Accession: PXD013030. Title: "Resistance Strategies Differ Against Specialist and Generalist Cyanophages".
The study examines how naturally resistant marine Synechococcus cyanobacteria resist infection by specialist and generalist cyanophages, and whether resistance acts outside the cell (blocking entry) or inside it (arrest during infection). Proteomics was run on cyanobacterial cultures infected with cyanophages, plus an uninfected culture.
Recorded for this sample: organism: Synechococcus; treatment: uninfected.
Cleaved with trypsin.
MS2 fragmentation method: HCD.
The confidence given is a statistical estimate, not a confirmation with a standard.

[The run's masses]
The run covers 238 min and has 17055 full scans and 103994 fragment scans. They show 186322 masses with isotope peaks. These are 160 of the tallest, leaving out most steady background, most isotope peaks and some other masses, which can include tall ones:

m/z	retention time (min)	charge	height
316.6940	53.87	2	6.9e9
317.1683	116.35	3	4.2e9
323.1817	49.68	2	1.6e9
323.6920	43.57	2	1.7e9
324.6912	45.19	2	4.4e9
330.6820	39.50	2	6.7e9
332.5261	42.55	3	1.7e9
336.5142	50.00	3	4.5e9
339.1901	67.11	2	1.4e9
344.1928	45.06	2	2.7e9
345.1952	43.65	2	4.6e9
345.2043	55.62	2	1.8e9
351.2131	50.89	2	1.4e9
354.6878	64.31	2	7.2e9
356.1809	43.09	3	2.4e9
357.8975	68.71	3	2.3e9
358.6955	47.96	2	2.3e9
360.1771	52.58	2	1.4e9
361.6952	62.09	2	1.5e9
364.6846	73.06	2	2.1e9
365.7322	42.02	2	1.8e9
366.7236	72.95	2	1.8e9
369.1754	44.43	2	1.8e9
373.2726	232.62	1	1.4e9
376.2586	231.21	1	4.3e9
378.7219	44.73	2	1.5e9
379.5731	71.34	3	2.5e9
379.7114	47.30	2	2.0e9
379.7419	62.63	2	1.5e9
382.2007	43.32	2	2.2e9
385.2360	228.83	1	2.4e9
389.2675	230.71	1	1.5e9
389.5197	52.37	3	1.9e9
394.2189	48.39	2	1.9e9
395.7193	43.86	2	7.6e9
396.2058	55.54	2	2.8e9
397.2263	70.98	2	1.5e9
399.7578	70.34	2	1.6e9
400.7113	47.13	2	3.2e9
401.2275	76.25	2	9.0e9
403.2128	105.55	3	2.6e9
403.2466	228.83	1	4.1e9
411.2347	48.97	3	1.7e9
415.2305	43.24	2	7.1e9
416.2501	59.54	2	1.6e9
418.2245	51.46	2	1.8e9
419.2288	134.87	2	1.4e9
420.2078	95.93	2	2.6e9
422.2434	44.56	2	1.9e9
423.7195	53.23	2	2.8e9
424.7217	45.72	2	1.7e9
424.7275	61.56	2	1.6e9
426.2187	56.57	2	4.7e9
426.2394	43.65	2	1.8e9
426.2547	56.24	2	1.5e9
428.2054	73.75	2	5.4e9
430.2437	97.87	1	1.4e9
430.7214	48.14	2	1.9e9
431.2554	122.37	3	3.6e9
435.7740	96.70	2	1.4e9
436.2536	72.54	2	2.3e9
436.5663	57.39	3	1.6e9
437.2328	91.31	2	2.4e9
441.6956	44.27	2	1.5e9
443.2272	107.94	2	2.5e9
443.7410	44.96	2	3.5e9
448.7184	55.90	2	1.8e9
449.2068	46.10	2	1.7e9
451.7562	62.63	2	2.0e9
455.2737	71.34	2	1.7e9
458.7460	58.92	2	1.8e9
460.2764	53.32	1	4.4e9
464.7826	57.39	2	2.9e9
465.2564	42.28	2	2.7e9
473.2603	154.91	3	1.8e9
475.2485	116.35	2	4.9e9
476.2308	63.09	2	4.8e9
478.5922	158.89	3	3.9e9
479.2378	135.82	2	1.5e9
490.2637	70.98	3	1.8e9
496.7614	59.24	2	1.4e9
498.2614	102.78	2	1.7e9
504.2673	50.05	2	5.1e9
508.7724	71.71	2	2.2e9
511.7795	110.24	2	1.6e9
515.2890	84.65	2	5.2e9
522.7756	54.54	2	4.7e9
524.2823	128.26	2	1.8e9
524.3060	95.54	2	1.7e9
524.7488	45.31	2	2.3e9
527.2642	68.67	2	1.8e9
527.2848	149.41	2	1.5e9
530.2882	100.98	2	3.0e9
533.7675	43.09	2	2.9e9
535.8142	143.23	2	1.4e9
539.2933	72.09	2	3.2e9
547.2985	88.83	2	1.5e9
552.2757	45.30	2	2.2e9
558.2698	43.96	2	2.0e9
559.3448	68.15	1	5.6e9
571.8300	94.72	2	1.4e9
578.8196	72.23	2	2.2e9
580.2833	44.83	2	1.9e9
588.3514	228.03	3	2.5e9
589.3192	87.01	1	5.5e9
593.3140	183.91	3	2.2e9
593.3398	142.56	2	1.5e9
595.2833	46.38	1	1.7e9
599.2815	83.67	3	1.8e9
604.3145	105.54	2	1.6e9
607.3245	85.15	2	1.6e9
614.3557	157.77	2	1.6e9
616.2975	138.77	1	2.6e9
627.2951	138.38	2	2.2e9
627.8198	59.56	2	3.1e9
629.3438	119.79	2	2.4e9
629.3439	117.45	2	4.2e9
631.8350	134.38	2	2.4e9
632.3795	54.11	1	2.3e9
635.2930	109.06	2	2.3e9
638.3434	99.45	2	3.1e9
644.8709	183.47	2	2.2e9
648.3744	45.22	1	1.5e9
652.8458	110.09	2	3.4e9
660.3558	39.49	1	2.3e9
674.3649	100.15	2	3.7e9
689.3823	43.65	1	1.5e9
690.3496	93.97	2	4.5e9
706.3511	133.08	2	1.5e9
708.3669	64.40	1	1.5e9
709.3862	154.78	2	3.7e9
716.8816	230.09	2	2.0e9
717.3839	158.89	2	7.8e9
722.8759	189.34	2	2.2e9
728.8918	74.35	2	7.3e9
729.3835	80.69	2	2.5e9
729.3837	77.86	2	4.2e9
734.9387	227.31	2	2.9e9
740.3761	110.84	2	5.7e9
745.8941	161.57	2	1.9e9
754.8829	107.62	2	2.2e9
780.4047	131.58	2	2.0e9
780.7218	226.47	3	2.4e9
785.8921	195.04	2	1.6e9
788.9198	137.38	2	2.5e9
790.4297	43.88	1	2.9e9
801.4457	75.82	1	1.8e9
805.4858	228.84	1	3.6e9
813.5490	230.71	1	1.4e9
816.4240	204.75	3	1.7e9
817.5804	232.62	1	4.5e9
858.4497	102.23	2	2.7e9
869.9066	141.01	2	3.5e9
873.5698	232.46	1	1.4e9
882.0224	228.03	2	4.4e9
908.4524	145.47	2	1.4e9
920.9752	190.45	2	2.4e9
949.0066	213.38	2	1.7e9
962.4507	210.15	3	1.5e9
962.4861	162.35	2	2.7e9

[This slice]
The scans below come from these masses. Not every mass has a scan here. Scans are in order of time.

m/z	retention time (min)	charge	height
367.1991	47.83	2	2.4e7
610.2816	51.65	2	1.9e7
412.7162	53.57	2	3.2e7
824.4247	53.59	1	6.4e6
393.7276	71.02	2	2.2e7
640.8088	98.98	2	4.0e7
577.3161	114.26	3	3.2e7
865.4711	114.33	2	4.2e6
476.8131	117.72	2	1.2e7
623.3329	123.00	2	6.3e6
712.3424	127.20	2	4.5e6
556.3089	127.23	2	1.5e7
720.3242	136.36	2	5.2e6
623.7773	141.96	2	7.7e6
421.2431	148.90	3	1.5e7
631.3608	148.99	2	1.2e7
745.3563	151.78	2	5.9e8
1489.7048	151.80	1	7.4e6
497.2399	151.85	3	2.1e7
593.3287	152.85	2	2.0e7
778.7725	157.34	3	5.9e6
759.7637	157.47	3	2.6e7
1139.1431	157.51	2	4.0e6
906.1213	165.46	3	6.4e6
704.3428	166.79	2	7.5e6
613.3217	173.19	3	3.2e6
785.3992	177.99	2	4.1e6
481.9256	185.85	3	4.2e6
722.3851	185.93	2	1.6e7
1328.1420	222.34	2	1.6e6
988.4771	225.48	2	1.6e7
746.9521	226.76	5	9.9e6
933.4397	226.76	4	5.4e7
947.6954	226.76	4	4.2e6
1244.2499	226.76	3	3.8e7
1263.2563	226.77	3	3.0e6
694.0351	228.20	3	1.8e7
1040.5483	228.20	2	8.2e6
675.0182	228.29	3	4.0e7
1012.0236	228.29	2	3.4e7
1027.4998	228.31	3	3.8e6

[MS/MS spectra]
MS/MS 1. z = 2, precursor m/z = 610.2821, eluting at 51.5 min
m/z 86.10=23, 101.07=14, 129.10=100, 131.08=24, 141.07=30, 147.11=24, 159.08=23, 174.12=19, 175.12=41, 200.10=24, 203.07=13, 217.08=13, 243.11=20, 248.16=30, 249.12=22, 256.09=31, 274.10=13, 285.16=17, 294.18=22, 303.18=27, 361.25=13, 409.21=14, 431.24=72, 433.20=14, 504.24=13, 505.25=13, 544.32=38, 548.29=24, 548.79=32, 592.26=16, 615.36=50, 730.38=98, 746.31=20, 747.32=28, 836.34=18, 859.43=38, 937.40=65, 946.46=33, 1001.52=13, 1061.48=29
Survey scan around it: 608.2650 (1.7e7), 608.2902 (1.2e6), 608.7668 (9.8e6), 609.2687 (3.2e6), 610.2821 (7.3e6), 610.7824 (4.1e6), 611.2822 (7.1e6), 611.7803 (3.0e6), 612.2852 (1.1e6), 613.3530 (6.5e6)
Proposed sequence: GTDSEDAIQQR (confidence 99%)
Fragment ions:
86.10 imm L/I
101.07 imm Q
131.08 a2
141.07 b2-H2O
159.08 b2
175.12 y1
203.07 internal DS
217.08 internal TD
256.09 b3-H2O
274.10 b3
303.18 y2
431.24 y3
544.32 y4
615.36 y5
730.38 y6
859.43 y7
946.46 y8
1061.48 y9

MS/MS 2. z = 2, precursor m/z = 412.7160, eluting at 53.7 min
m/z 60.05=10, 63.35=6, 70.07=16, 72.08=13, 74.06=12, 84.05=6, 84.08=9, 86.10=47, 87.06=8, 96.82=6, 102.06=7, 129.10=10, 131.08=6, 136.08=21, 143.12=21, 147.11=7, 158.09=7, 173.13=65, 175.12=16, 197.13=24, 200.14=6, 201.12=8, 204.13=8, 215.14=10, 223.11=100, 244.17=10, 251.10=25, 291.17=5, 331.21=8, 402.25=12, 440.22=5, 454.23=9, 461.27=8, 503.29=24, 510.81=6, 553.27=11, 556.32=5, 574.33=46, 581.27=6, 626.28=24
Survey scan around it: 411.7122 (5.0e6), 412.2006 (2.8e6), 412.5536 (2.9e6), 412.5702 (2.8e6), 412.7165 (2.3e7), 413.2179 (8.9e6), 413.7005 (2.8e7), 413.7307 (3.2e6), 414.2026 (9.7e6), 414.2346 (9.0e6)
Proposed sequence: SYATAVGR (confidence 99%)
Fragment ions:
60.05 a1
72.08 imm V
74.06 imm T
136.08 imm Y
158.09 y1-NH3
175.12 y1
223.11 a2
251.10 b2
331.21 y3
402.25 y4
503.29 y5
556.32 y6-H2O
574.33 y6

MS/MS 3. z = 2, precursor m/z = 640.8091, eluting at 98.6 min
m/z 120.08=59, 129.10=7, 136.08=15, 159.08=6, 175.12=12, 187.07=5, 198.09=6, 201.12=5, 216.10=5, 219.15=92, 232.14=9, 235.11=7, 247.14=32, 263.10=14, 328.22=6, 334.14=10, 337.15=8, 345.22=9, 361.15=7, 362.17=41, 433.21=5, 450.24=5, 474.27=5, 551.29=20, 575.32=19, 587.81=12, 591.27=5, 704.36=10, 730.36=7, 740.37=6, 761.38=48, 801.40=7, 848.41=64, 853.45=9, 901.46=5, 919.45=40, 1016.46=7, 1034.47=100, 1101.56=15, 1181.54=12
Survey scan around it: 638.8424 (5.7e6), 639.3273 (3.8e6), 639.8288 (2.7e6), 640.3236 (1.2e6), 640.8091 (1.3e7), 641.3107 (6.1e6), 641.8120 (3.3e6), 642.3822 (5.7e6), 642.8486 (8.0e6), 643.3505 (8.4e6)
Proposed sequence: VFDASGETELGR (confidence 99%)
Fragment ions:
120.08 imm F
159.08 internal AS
175.12 y1
187.07 internal DA
198.09 internal ASG-H2O
216.10 internal ASG
219.15 a2
232.14 y2
235.11 internal FD-CO
247.14 b2
263.10 internal FD
334.14 internal FDA
345.22 y3
362.17 b3
433.21 b4
474.27 y4
575.32 y5
591.27 y11++
704.36 y6
761.38 y7
848.41 y8
919.45 y9
1016.46 y10-H2O
1034.47 y10
1181.54 y11

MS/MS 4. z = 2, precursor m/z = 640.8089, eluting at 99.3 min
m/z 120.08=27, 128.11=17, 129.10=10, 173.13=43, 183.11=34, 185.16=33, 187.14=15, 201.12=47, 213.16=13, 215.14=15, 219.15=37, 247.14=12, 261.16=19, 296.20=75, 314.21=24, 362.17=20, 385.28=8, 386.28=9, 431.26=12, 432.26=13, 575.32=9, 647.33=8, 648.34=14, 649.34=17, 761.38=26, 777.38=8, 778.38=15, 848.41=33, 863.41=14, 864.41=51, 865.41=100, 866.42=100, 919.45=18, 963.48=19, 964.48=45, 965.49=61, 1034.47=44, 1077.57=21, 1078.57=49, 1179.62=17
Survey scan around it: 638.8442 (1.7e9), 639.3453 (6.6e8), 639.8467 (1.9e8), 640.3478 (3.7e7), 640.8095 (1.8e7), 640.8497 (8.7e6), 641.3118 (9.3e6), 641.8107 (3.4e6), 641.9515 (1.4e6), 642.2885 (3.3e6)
The same precursor as scan 3. Shared peaks include scan 3's b2, b3, y5, y7, y8, y9 and y10.
Proposed sequence: VFDASGETELGR (confidence 90%)
Fragment ions:
120.08 imm F
219.15 a2
247.14 b2
362.17 b3
575.32 y5
761.38 y7
848.41 y8
919.45 y9
1034.47 y10

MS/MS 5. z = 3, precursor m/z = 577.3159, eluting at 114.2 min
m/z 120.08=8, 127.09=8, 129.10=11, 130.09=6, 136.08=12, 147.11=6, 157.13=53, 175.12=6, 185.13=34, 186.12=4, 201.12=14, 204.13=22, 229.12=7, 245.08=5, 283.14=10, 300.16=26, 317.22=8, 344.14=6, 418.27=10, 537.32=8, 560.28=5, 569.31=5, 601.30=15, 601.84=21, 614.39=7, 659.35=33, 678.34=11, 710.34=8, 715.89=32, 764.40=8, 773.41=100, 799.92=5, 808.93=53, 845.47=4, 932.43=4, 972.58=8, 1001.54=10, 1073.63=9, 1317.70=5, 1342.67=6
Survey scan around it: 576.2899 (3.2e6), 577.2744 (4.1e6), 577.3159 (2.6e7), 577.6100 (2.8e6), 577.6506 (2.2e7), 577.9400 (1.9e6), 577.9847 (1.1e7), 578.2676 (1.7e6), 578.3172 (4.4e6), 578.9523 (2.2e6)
Proposed sequence: LADLDETTTRPVTLGK (confidence 99%)
Fragment ions:
129.10 y1-H2O
130.09 y1-NH3
147.11 y1
157.13 a2
185.13 b2
186.12 y2-H2O
201.12 y4-NH3++
204.13 y2
229.12 internal DL
245.08 internal DE
300.16 b3
317.22 y3
344.14 internal DLD
418.27 y4
537.32 y10++
601.84 y11++
614.39 y6
659.35 y12++
715.89 y13++
764.40 y14-H2O++
773.41 y14++
799.92 y15-H2O++
808.93 y15++
972.58 y9
1073.63 y10
1317.70 y12

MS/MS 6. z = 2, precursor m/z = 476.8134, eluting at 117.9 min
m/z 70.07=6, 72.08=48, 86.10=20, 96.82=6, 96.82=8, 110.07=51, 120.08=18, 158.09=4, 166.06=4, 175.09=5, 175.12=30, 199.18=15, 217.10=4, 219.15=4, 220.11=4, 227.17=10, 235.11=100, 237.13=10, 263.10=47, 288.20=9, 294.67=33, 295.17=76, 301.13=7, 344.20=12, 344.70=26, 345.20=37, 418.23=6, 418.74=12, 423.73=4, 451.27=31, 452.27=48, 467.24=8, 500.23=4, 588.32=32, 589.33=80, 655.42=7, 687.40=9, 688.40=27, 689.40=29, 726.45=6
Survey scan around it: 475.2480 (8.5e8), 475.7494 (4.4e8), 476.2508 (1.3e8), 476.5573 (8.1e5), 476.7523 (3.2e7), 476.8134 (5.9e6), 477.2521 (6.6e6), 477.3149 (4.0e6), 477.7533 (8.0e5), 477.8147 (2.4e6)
Proposed sequence: no peptide assigned

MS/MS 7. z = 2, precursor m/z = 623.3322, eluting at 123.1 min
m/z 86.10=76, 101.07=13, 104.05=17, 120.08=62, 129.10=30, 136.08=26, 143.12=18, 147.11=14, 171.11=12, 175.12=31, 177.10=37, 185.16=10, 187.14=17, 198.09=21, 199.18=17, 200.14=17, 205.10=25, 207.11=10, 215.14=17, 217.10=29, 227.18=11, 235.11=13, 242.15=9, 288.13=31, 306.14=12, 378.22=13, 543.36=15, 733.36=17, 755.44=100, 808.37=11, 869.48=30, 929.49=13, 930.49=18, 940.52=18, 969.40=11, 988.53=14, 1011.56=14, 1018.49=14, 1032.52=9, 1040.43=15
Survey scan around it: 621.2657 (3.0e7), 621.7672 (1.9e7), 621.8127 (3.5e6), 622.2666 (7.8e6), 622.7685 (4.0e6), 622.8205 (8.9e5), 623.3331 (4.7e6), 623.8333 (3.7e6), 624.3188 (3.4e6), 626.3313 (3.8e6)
Proposed sequence: FSAANPDAALIR (confidence 99%)
Fragment ions:
86.10 imm L/I
120.08 imm F
175.12 y1
199.18 internal LI-CO
207.11 a2
217.10 b2-H2O
227.18 internal LI
235.11 b2
288.13 b3-H2O
306.14 b3
378.22 y7++
543.36 y5
755.44 y7
869.48 y8
940.52 y9
1011.56 y10

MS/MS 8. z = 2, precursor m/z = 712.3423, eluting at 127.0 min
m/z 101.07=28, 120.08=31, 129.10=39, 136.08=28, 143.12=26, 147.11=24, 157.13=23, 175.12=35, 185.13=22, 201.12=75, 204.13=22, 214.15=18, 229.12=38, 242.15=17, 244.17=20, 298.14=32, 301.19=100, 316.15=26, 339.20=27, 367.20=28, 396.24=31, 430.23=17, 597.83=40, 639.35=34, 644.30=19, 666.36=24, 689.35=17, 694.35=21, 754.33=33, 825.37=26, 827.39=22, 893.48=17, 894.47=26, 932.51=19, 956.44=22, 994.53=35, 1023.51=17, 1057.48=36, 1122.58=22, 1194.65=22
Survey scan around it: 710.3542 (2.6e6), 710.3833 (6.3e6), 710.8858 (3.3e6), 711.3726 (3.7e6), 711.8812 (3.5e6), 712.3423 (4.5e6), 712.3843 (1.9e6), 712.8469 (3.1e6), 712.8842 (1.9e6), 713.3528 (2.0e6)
Proposed sequence: (-17.03)-QGVVTEEM(+15.99)AYVAK (confidence 90%)
Fragment ions:
101.07 imm Q
129.10 y1-H2O
136.08 imm Y
147.11 y1
201.12 y2-NH3
339.20 a4
367.20 b4
827.39 y7
956.44 y8
1057.48 y9

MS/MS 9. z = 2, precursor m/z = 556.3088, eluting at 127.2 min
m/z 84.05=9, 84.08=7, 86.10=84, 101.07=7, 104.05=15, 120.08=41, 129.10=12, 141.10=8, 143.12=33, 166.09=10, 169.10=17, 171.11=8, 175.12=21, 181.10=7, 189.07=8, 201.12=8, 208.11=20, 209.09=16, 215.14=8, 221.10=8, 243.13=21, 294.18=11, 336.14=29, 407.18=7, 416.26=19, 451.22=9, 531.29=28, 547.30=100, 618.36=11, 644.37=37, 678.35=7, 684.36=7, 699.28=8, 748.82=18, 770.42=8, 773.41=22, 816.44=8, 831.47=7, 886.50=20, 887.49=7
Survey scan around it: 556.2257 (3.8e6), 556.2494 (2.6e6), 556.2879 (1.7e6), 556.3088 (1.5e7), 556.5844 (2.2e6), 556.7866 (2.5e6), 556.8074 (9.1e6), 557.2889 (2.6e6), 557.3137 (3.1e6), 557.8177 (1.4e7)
Proposed sequence: QPLELDLQR (confidence 99%)
Fragment ions:
84.05 imm E-H2O
86.10 imm L/I
101.07 a1
175.12 y1
208.11 b2-H2O
209.09 b2-NH3
215.14 internal LE-CO
243.13 internal LE
416.26 y3
451.22 b4-NH3
531.29 y4
547.30 prec-H2O++
644.37 y5
678.35 b6-H2O
773.41 y6
886.50 y7

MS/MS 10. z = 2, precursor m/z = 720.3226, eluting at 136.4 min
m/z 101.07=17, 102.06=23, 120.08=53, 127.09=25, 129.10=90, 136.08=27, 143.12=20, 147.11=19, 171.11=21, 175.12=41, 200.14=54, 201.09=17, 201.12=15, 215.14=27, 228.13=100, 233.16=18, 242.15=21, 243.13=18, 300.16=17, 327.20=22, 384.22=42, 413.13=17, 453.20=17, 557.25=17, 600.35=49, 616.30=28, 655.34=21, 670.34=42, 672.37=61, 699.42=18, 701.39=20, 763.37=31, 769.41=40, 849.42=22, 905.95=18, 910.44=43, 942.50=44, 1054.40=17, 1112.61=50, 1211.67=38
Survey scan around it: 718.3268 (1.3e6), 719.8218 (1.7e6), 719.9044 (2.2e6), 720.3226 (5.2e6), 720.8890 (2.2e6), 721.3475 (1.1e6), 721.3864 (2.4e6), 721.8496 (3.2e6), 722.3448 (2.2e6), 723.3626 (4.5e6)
Proposed sequence: EADDVFFGASPER (confidence 90%)
Fragment ions:
102.06 a1
120.08 imm F
175.12 y1
201.09 b2
413.13 b4-H2O
616.30 y6
763.37 y7
910.44 y8

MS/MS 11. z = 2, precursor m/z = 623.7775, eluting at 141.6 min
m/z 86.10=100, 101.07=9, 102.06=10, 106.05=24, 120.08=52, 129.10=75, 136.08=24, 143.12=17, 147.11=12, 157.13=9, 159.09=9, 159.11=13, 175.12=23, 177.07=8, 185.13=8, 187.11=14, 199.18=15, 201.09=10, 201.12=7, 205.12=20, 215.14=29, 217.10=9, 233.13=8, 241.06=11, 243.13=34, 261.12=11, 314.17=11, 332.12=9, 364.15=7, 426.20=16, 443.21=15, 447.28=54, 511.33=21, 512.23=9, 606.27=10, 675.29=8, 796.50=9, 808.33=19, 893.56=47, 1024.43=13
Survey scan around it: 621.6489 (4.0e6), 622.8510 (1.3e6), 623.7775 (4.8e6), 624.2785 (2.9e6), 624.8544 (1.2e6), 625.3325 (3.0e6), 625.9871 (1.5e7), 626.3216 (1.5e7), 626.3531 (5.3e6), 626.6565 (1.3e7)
Proposed sequence: LEAEYSDFSVS (confidence 99%)
Fragment ions:
86.10 imm L/I
102.06 imm E
106.05 y1
120.08 imm F
136.08 imm Y
187.11 y2-H2O
201.09 internal EA
205.12 y2
215.14 a2
243.13 b2
314.17 b3
364.15 internal AEY
443.21 b4
675.29 b6-H2O
808.33 b7
1024.43 b9-H2O

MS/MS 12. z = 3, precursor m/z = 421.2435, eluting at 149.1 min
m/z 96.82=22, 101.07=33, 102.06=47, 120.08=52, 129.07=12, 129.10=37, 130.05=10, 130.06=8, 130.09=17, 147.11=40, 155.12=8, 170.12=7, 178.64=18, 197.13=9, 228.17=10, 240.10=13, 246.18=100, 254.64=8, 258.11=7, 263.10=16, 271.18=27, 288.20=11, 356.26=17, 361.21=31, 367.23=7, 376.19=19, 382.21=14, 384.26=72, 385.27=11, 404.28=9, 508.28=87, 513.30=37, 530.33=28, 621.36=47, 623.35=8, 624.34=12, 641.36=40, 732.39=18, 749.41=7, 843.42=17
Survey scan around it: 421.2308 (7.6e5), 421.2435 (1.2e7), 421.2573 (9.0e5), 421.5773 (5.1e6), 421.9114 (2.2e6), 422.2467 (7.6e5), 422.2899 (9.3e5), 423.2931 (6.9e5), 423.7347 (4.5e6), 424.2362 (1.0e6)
Proposed sequence: KAAIEQLFDVK (confidence 99%)
Fragment ions:
101.07 imm Q
102.06 imm E
120.08 imm F
129.10 y1-H2O
130.09 y1-NH3
147.11 y1
228.17 y2-H2O
240.10 internal EQ-H2O
246.18 y2
254.64 y4++
258.11 internal EQ
263.10 internal FD
271.18 b3
356.26 a4
361.21 y3
367.23 b4-NH3
376.19 internal LFD
384.26 b4
508.28 y4
513.30 b5
621.36 y5
623.35 b6-H2O
624.34 b6-NH3
641.36 b6
732.39 y6-NH3
749.41 y6

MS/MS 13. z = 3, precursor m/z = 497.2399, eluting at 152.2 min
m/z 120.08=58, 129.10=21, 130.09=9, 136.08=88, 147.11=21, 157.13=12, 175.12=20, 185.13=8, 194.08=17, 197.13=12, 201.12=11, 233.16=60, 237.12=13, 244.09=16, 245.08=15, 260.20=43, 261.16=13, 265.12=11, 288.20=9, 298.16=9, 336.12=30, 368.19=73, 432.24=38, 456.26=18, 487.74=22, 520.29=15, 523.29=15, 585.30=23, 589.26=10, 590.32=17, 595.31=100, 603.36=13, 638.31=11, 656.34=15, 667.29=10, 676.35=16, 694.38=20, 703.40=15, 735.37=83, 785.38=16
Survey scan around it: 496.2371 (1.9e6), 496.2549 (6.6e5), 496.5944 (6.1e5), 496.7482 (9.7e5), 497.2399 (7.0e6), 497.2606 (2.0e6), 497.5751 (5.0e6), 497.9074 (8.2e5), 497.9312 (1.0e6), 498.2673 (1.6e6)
Proposed sequence: YTSSLDEVYGDLK (confidence 99%)
Fragment ions:
129.10 y1-H2O
130.09 y1-NH3
136.08 imm Y
147.11 y1
237.12 a2
260.20 y2
265.12 b2
298.16 y5++
336.12 internal YGD
432.24 y4
595.31 y5
667.29 b6
694.38 y6

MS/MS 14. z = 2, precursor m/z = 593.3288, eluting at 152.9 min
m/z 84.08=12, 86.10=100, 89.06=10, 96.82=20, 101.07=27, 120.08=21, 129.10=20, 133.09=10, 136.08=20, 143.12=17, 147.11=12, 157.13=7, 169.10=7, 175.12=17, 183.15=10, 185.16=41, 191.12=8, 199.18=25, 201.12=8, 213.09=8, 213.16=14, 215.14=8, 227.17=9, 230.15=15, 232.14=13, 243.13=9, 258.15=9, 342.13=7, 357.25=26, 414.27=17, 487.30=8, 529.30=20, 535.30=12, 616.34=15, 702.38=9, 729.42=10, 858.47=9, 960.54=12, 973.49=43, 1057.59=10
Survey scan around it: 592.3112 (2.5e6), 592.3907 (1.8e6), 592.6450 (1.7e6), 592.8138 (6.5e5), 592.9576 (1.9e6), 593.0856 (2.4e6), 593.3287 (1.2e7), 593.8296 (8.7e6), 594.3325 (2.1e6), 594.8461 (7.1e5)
Proposed sequence: LVDELEQALR (confidence 99%)
Fragment ions:
86.10 imm L/I
101.07 imm Q
175.12 y1
185.16 a2
213.16 b2
487.30 y4
616.34 y5
729.42 y6
858.47 y7
973.49 y8

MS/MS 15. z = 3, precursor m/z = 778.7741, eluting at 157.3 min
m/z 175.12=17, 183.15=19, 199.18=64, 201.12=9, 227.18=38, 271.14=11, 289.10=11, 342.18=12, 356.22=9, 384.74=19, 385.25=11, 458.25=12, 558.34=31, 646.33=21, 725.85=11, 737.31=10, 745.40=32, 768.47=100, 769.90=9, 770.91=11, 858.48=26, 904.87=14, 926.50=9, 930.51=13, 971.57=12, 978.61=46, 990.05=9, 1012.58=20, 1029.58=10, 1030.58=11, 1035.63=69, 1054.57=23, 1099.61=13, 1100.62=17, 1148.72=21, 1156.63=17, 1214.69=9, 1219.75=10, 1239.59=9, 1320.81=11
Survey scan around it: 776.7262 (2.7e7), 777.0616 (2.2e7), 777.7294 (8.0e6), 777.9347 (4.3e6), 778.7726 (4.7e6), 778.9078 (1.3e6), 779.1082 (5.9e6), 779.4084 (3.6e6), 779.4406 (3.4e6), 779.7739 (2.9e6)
Proposed sequence: IIETADQTAATAIGPIPLPTK(+57.02)R (confidence 40%)
Fragment ions:
175.12 y1
199.18 a2
227.18 b2
356.22 b3
384.74 y6++
558.34 y4
768.47 y6
978.61 y8
990.05 y19++
1035.63 y9
1054.57 y20++
1148.72 y10
1219.75 y11
1320.81 y12

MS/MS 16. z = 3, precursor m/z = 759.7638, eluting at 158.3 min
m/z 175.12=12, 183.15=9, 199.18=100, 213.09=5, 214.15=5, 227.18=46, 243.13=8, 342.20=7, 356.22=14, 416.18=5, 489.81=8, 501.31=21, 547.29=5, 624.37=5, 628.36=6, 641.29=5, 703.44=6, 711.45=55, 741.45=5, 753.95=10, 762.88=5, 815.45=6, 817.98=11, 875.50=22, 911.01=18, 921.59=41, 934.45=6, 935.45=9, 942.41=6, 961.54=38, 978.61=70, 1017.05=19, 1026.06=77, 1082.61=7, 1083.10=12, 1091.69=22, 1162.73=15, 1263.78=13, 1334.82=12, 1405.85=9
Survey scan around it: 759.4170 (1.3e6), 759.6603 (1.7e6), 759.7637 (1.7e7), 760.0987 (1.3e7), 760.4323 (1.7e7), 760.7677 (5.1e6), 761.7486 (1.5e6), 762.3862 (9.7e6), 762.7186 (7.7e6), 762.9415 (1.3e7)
Proposed sequence: IIETADQTAATAIGPIPLPTKR (confidence 99%)
Fragment ions:
175.12 y1
199.18 a2
227.18 b2
243.13 internal IE
356.22 b3
489.81 y9++
501.31 y4
711.45 y6
753.95 y15++
817.98 y16++
875.50 y17++
911.01 y18++
921.59 y8
961.54 y19++
978.61 y9
1017.05 y20-H2O++
1026.06 y20++
1082.61 y21++
1083.10 y21++ isotope
1091.69 y10
1162.73 y11
1263.78 y12
1334.82 y13
1405.85 y14

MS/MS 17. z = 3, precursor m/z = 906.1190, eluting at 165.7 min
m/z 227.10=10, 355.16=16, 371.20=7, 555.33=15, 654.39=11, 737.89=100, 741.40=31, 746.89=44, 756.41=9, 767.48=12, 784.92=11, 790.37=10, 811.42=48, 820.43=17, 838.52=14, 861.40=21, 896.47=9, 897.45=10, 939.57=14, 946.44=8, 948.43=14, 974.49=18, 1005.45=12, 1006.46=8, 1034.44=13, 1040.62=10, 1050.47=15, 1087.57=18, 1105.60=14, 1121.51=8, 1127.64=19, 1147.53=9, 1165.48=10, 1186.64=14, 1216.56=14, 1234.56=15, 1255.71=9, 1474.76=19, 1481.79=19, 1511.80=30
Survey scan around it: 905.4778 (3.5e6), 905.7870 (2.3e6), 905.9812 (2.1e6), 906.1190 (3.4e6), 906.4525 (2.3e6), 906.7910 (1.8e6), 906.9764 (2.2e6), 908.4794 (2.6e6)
Proposed sequence: IGLSM(+15.99)DASDQLSPEQSTTALVALHSK at M+1 (confidence 90%)
Fragment ions:
355.16 internal PEQ
371.20 y3
555.33 y5
654.39 y6
741.40 y14++
767.48 y7
784.92 y15++
838.52 y8
939.57 y9
1034.44 b10
1040.62 y10
1127.64 y11
1147.53 b11
1216.56 b12-H2O
1234.56 b12
1255.71 y12
1481.79 y14

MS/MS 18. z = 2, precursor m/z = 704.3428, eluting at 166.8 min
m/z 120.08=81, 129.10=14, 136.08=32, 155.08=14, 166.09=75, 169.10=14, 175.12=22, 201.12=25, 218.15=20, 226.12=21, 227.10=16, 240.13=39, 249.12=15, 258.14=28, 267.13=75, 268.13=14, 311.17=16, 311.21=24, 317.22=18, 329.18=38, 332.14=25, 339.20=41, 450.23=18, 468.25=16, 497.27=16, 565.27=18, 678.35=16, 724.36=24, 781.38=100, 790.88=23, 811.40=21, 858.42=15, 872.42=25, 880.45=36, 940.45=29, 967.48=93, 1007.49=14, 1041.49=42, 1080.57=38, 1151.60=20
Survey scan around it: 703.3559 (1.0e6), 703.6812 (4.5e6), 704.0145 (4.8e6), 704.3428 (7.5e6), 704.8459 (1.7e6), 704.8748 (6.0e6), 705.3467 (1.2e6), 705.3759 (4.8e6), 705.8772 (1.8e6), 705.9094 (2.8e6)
Relative to scan 8, this peptide measures about 16.00 Da lighter. Shifted by that mass: that scan's y7 to 811.40, y8 to 940.45, y9 to 1041.49.
Proposed sequence: (-17.03)-QGVVTEEMAYVAK (confidence 99%)
Fragment ions:
129.10 y1-H2O
136.08 imm Y
201.12 y2-NH3
218.15 y2
240.13 a3
317.22 y3
450.23 b5-H2O
468.25 b5
811.40 y7
940.45 y8
1041.49 y9
Likely also present: GSIALSVGGSYELR (2+, m/z 704.87): y1 175.12, b3 258.14, b4 329.18, y6 724.36, y7 781.38, y8 880.45, y9 967.48, y10 1080.57, y11 1151.60

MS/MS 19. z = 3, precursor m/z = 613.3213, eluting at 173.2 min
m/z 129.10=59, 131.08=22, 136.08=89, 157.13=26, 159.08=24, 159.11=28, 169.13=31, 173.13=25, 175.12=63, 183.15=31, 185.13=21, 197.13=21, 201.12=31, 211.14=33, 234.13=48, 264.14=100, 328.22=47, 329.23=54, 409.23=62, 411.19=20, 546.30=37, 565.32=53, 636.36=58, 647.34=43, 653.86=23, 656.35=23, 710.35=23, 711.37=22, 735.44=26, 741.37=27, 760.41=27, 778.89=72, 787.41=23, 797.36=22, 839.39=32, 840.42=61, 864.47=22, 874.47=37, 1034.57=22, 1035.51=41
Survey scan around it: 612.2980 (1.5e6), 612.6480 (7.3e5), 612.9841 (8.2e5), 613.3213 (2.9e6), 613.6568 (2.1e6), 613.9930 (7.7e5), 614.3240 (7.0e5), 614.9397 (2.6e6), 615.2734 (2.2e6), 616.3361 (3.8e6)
Proposed sequence: SALENAAFGLEVAGVPHR (confidence 90%)
Fragment ions:
131.08 a2
159.08 b2
175.12 y1
409.23 y3
565.32 y5
636.36 y6
735.44 y7
864.47 y8
1034.57 y10

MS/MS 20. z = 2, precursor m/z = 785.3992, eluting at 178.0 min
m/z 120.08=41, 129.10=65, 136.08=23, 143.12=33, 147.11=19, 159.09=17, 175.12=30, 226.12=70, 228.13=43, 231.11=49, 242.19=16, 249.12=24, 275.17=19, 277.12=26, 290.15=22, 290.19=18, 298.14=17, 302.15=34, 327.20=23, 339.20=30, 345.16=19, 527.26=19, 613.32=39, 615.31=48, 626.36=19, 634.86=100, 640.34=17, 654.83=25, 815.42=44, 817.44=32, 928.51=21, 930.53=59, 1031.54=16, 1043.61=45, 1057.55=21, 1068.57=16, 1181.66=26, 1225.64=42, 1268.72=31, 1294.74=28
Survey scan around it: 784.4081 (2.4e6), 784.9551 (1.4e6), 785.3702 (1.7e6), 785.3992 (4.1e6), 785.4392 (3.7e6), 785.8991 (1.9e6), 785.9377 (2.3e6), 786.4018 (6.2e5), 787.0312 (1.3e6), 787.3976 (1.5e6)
Proposed sequence: WGTPAELSLPLDDR (confidence 99%)
Fragment ions:
159.09 imm W
175.12 y1
290.15 y2
298.14 internal PAE
345.16 b3
613.32 y11++
615.31 y5
815.42 y7
928.51 y8
1057.55 y9
1225.64 y11

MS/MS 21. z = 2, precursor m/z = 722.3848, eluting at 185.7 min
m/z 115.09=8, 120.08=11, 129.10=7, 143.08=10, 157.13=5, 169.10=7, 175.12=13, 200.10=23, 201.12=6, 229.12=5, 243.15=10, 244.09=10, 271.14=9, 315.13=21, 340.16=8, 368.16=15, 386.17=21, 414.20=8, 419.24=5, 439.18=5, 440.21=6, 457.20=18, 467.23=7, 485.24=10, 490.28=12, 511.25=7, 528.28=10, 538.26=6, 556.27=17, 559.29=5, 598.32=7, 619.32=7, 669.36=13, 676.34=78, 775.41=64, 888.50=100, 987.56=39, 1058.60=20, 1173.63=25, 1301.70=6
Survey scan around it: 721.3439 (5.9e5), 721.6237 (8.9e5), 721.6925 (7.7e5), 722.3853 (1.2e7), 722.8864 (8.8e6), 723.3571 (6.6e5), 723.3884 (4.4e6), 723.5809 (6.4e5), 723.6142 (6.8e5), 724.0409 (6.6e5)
Proposed sequence: AAGADAVLVGEALMR (confidence 99%)
Fragment ions:
115.09 a2
143.08 b2
175.12 y1
200.10 b3
243.15 a4
244.09 internal GAD
271.14 b4
315.13 internal AGAD
368.16 b5-H2O
386.17 b5
419.24 y3
457.20 b6
490.28 y4
528.28 a7
538.26 b7-H2O
556.27 b7
619.32 y5
669.36 b8
676.34 y6
775.41 y7
888.50 y8
987.56 y9
1058.60 y10
1173.63 y11
1301.70 y13

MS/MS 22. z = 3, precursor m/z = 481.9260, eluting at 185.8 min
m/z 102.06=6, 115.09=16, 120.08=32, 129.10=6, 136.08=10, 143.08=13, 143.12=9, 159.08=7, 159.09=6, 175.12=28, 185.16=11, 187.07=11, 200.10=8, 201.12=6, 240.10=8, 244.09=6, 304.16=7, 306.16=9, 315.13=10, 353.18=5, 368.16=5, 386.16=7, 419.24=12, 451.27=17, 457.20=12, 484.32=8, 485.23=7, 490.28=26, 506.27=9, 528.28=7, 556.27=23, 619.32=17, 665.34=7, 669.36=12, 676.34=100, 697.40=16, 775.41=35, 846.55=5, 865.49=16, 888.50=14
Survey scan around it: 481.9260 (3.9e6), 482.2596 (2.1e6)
The same neutral mass as scan 21, at another charge and at about the same time. Recurring here: that scan's b8, y1, y3, y4, y5, y6, y7 and y8.
Proposed sequence: AAGADAVLVGEALMR (confidence 99%)
Fragment ions:
102.06 imm E
115.09 a2
143.08 b2
159.08 internal AD-CO
175.12 y1
187.07 internal AD
200.10 b3
244.09 internal GAD
306.16 y2
315.13 internal AGAD
368.16 b5-H2O
386.16 b5
419.24 y3
457.20 b6
490.28 y4
528.28 a7
556.27 b7
619.32 y5
669.36 b8
676.34 y6
775.41 y7
888.50 y8

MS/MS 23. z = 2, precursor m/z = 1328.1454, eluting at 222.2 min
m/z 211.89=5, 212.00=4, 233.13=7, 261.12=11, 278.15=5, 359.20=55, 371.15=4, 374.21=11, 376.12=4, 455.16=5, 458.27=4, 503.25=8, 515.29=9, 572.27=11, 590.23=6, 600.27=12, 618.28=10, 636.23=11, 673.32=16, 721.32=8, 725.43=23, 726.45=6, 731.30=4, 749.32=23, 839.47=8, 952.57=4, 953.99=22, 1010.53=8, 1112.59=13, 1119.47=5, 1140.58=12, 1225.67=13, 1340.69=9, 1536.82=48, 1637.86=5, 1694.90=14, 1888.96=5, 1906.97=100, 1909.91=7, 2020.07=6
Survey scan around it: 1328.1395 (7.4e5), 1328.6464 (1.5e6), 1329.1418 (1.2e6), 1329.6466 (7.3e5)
Proposed sequence: EDMPYLPDGTPVDIC(+57.02)LNPLGVPSR (confidence 99%)
Fragment ions:
233.13 internal PY-CO
261.12 internal PY
359.20 y3
371.15 internal PDGT
374.21 internal PYL
376.12 b3
455.16 b4-H2O
458.27 y4
515.29 y5
636.23 b5
721.32 a6
725.43 y7
731.30 b6-H2O
749.32 b6
839.47 y8
952.57 y9
953.99 y18++
1010.53 y19++
1112.59 y10
1119.47 b10
1140.58 y21++
1225.67 y11
1340.69 y12
1536.82 y14
1637.86 y15
1694.90 y16
1888.96 y18-H2O
1906.97 y18
2020.07 y19

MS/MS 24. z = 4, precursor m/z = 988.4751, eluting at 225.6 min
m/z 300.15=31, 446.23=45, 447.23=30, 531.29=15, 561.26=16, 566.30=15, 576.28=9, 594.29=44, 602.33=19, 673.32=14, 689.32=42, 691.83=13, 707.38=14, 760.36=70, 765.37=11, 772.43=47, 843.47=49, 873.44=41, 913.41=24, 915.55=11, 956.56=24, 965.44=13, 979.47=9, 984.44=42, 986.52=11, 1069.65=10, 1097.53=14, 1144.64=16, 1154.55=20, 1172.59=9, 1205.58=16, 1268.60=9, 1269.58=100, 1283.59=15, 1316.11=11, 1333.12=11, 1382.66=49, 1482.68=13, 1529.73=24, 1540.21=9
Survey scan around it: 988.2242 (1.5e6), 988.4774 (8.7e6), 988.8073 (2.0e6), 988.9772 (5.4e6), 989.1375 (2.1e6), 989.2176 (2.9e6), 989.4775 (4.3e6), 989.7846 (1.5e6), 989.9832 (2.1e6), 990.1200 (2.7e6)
Proposed sequence: YVFTSESVTEGHPDKIC(+57.02)DQVSDAVLDALLAQDPSSR at M+1 (confidence 90%)
Fragment ions:
300.15 internal LDA
446.23 y4
561.26 y5
689.32 y6
760.36 y7
873.44 y8
979.47 y27+++
986.52 y9
1172.59 y11
1333.12 b24++
1482.68 b27++

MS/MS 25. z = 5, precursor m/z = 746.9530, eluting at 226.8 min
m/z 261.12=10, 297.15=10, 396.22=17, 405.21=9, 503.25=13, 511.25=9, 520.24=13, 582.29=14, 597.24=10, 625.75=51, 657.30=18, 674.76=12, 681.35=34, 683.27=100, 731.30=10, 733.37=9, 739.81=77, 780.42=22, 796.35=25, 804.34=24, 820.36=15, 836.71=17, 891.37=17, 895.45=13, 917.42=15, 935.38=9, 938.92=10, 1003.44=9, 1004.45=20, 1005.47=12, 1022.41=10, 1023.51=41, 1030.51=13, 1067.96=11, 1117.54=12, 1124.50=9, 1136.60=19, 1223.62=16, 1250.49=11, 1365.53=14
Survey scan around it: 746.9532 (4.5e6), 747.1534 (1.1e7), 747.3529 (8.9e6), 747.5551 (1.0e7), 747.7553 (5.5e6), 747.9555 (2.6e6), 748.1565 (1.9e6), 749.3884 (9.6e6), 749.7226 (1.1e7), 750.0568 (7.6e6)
Proposed sequence: AGPAVDAVVDQISPYLEEGDLLIDGGNSDYHDTER (confidence 99%)
Fragment ions:
261.12 internal PY
297.15 b4
396.22 b5
405.21 y3
503.25 internal PYLE
511.25 b6
520.24 y4
582.29 b7
597.24 y10++
625.75 y11++
657.30 y5
674.76 y12-NH3++
681.35 b8
683.27 y12++
731.30 y13-NH3++
739.81 y13++
780.42 b9
796.35 y14++
820.36 y6
836.71 y22+++
895.45 b10
935.38 y7
938.92 y17++
1003.44 y18++
1022.41 y8
1023.51 b11
1067.96 y19++
1124.50 y20++
1136.60 b12
1223.62 b13
1250.49 y11
1365.53 y12

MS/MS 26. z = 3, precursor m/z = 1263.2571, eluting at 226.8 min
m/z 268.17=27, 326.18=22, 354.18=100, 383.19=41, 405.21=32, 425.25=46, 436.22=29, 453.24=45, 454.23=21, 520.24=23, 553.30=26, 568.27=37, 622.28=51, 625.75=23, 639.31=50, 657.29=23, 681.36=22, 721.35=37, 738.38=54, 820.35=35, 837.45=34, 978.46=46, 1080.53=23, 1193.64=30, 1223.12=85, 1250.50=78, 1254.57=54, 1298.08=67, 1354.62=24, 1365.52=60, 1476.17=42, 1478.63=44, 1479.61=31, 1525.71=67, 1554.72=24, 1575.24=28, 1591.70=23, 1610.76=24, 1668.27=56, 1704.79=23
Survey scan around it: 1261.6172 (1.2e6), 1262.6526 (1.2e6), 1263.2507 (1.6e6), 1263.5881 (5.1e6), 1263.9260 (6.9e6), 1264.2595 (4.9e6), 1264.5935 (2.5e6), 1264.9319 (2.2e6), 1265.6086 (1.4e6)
Proposed sequence: (+57.02)-AGPAVDAVVDQISPYLEEGDLLIDGGNSDYHDTER (confidence 45%)
Fragment ions:
268.17 internal PAV
326.18 a4
354.18 b4
383.19 internal PAVD
405.21 y3
425.25 a5
453.24 b5
454.23 internal PAVDA
520.24 y4
553.30 internal PAVDAV
568.27 b6
625.75 y11++
639.31 b7
657.29 y5
738.38 b8
820.35 y6
837.45 b9
1080.53 b11
1193.64 b12
1250.50 y11
1254.57 y22++
1298.08 y23++
1354.62 y24++
1365.52 y12
1476.17 y26++
1478.63 y13
1525.71 y27++
1575.24 y28++
1591.70 y14
1610.76 y29++
1668.27 y30++
1704.79 y15

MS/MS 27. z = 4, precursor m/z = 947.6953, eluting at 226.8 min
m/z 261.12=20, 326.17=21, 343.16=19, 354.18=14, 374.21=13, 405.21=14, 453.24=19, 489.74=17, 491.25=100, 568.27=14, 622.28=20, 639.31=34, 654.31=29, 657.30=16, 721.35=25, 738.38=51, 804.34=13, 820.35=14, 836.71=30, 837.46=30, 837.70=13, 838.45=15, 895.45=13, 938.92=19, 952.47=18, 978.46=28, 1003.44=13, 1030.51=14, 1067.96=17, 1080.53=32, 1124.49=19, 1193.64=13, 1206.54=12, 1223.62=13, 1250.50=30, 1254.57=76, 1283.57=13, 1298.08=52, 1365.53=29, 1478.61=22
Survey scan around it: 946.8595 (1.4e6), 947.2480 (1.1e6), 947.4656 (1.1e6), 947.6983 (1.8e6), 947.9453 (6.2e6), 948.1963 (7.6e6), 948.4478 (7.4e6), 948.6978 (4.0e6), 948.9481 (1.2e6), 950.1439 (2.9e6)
Relative to scan 25, this peptide measures about 57.02 Da heavier. Recurring here: scan 25's y6, y11, y12, y17++, y18++, y19++, y20++ and y22+++. Shifted by that mass: scan 25's b4 to 354.18, b5 to 453.24, b6 to 568.27, b7 to 639.31, b8 to 738.38.
Proposed sequence: (+57.02)-AGPAVDAVVDQISPYLEEGDLLIDGGNSDYHDTER (confidence 70%)
Fragment ions:
261.12 internal PY
343.16 internal VDQ
354.18 b4
374.21 internal PYL
405.21 y3
453.24 b5
568.27 b6
639.31 b7
657.30 y5
738.38 b8
820.35 y6
836.71 y22+++
938.92 y17++
952.47 b10
1003.44 y18++
1067.96 y19++
1080.53 b11
1124.49 y20++
1250.50 y11
1254.57 y22++
1298.08 y23++
1365.53 y12
1478.61 y13

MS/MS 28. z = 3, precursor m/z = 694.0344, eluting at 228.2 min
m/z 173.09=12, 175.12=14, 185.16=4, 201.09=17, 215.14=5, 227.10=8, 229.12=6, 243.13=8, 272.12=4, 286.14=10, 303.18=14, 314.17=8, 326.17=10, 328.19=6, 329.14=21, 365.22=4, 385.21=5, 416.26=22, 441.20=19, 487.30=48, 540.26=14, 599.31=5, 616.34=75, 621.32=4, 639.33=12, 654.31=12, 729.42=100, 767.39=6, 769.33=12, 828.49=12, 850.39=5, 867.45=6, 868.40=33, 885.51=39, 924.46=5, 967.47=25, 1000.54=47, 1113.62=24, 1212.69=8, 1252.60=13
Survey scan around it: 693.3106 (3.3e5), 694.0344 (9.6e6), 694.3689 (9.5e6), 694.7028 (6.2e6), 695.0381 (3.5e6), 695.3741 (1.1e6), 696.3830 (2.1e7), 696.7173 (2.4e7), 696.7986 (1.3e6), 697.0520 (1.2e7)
Proposed sequence: AEQPEVDVVLDGVLEAIQR (confidence 99%)
Fragment ions:
173.09 a2
175.12 y1
201.09 b2
215.14 internal LE-CO
227.10 internal PE
229.12 internal EV
243.13 internal LE
272.12 internal DGV
286.14 internal LDG
303.18 y2
314.17 internal VDV
326.17 internal PEV
328.19 internal VLD
329.14 b3
365.22 y6++
385.21 internal VLDG
416.26 y3
441.20 internal PEVD
487.30 y4
540.26 internal PEVDV
599.31 y5-NH3
616.34 y5
639.33 internal PEVDVV
654.31 b6
729.42 y6
769.33 b7
828.49 y7
850.39 b8-H2O
868.40 b8
885.51 y8
967.47 b9
1000.54 y9
1113.62 y10
1212.69 y11
1252.60 b12

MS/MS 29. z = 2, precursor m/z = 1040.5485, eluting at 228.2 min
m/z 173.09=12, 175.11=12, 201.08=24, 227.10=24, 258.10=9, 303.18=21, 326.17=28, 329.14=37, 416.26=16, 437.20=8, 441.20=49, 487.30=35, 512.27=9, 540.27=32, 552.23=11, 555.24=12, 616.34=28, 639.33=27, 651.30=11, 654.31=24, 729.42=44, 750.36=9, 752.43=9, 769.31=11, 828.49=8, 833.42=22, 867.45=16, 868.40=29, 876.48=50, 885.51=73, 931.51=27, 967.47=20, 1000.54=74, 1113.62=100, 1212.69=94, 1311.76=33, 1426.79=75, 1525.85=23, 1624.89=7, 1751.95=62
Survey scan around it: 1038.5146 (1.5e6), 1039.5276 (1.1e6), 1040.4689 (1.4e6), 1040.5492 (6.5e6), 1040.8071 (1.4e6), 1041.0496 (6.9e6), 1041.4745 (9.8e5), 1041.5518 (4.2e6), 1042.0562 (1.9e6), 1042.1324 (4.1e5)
Same neutral mass as scan 28, at another charge and at about the same time. Shared peaks include scan 28's y4, y5, y6, y7, y8, y9, y10 and y11.
Proposed sequence: AEQPEVDVVLDGVLEAIQR (confidence 99%)
Fragment ions:
303.18 y2
326.17 internal PEV
329.14 b3
416.26 y3
441.20 internal PEVD
487.30 y4
540.27 internal PEVDV
555.24 b5
616.34 y5
639.33 internal PEVDVV
654.31 b6
729.42 y6
828.49 y7
868.40 b8
876.48 y16++
885.51 y8
931.51 y17-H2O++
967.47 b9
1000.54 y9
1113.62 y10
1212.69 y11
1311.76 y12
1426.79 y13
1525.85 y14
1751.95 y16

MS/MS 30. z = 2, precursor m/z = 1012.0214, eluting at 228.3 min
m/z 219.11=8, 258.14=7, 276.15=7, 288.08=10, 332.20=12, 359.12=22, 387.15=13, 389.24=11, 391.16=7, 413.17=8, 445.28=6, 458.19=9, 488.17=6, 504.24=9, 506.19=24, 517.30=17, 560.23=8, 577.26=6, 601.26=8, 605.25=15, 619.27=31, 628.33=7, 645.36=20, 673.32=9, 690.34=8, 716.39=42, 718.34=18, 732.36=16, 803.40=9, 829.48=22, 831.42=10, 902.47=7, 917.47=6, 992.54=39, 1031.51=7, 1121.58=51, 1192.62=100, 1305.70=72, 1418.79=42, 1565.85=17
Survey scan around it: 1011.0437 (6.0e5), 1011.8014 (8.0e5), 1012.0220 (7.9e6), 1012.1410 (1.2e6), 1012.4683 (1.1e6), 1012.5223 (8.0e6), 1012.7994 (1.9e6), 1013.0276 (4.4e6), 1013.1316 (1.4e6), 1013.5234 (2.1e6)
Proposed sequence: VDGDAFLLAEYIAQQLEK (confidence 99%)
Fragment ions:
219.11 internal AF
258.14 y2-H2O
276.15 y2
288.08 internal DGD
332.20 internal AFL
359.12 internal DGDA
387.15 b4
389.24 y3
391.16 internal GDAF
445.28 internal AFLL
458.19 b5
517.30 y4
577.26 a6
605.25 b6
628.33 y5-NH3
645.36 y5
690.34 a7
716.39 y6
718.34 b7
829.48 y7
831.42 b8
902.47 b9
992.54 y8
1031.51 b10
1121.58 y9
1192.62 y10
1305.70 y11
1418.79 y12
1565.85 y13

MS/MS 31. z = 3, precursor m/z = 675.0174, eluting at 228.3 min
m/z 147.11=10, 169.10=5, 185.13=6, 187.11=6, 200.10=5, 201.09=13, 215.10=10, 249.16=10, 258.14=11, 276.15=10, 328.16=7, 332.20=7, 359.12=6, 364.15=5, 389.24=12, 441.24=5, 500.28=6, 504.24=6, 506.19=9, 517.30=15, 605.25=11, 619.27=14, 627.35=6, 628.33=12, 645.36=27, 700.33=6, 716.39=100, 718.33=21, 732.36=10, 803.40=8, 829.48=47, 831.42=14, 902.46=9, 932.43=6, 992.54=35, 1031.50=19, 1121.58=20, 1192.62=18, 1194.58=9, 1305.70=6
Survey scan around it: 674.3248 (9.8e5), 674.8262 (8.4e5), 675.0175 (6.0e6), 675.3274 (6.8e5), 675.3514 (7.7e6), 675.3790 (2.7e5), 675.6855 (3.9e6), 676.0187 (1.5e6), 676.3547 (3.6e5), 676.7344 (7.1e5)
The same neutral mass as scan 30, in a different charge state and at about the same time. Recurring here: that scan's y4, y5, y6, y7, y8, y9, y10 and y11.
Proposed sequence: VDGDAFLLAEYIAQQLEK (confidence 99%)
Fragment ions:
147.11 y1
185.13 internal LA
187.11 a2
200.10 internal AQ
201.09 internal AE
215.10 b2
258.14 y2-H2O
276.15 y2
328.16 internal AQQ
332.20 internal AFL
359.12 internal DGDA
364.15 internal AEY
389.24 y3
441.24 internal IAQQ
517.30 y4
605.25 b6
627.35 y5-H2O
628.33 y5-NH3
645.36 y5
700.33 b7-H2O
716.39 y6
829.48 y7
831.42 b8
902.46 b9
992.54 y8
1031.50 b10
1121.58 y9
1192.62 y10
1305.70 y11

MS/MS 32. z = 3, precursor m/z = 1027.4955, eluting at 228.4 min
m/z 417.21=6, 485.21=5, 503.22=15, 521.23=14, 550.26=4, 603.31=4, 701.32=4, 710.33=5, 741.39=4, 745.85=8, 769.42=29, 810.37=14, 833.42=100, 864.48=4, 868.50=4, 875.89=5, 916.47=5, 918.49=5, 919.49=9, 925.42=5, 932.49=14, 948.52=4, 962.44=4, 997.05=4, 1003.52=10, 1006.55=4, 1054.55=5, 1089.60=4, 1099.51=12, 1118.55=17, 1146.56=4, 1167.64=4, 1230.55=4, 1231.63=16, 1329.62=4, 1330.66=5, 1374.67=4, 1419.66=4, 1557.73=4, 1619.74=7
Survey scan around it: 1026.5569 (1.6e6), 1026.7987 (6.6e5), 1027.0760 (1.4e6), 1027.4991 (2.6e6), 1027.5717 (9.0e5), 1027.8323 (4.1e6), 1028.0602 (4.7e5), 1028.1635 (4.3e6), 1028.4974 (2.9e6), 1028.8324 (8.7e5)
Proposed sequence: GTSFGAPC(+57.02)ALENTLAEMVIDAVPSVEM(+15.99)VR (confidence 90%)
Fragment ions:
503.22 b6-H2O
521.23 b6
550.26 y4
769.42 y7-CH4SO
833.42 y7
932.49 y8
962.44 b10
1003.52 y9
1054.55 y10-CH4SO
1118.55 y10
1167.64 y11-CH4SO
1231.63 y11
1419.66 b14
1619.74 b16

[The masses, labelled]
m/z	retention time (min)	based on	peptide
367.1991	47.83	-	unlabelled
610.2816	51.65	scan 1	GTDSEDAIQQR
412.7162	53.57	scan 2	SYATAVGR
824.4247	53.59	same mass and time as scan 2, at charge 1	SYATAVGR
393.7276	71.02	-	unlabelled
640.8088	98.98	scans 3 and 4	VFDASGETELGR
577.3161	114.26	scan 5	LADLDETTTRPVTLGK
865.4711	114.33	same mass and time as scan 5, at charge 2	LADLDETTTRPVTLGK
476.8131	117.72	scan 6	unlabelled
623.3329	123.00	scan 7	FSAANPDAALIR
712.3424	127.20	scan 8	(-17.03)-QGVVTEEM(+15.99)AYVAK
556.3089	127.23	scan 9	QPLELDLQR
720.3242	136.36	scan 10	EADDVFFGASPER
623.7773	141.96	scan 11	LEAEYSDFSVS
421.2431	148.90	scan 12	KAAIEQLFDVK
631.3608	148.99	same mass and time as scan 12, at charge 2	KAAIEQLFDVK
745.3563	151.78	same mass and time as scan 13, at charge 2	YTSSLDEVYGDLK
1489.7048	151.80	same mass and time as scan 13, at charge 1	YTSSLDEVYGDLK
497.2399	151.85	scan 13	YTSSLDEVYGDLK
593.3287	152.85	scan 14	LVDELEQALR
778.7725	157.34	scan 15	IIETADQTAATAIGPIPLPTK(+57.02)R (only a guess)
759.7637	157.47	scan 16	IIETADQTAATAIGPIPLPTKR
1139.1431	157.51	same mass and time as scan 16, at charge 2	IIETADQTAATAIGPIPLPTKR
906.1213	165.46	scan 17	IGLSM(+15.99)DASDQLSPEQSTTALVALHSK at M+1
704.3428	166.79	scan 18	(-17.03)-QGVVTEEMAYVAK
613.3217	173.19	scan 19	SALENAAFGLEVAGVPHR
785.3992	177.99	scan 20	WGTPAELSLPLDDR
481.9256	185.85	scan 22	AAGADAVLVGEALMR
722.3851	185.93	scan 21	AAGADAVLVGEALMR
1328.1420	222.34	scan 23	EDMPYLPDGTPVDIC(+57.02)LNPLGVPSR
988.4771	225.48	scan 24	YVFTSESVTEGHPDKIC(+57.02)DQVSDAVLDALLAQDPSSR at M+1
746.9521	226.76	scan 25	AGPAVDAVVDQISPYLEEGDLLIDGGNSDYHDTER
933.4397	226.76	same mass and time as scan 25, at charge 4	AGPAVDAVVDQISPYLEEGDLLIDGGNSDYHDTER
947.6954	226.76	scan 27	(+57.02)-AGPAVDAVVDQISPYLEEGDLLIDGGNSDYHDTER (uncertain)
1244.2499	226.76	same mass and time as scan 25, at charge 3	AGPAVDAVVDQISPYLEEGDLLIDGGNSDYHDTER
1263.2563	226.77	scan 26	(+57.02)-AGPAVDAVVDQISPYLEEGDLLIDGGNSDYHDTER (only a guess)
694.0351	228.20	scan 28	AEQPEVDVVLDGVLEAIQR
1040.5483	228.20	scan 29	AEQPEVDVVLDGVLEAIQR
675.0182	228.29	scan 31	VDGDAFLLAEYIAQQLEK
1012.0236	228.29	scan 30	VDGDAFLLAEYIAQQLEK
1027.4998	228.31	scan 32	GTSFGAPC(+57.02)ALENTLAEMVIDAVPSVEM(+15.99)VR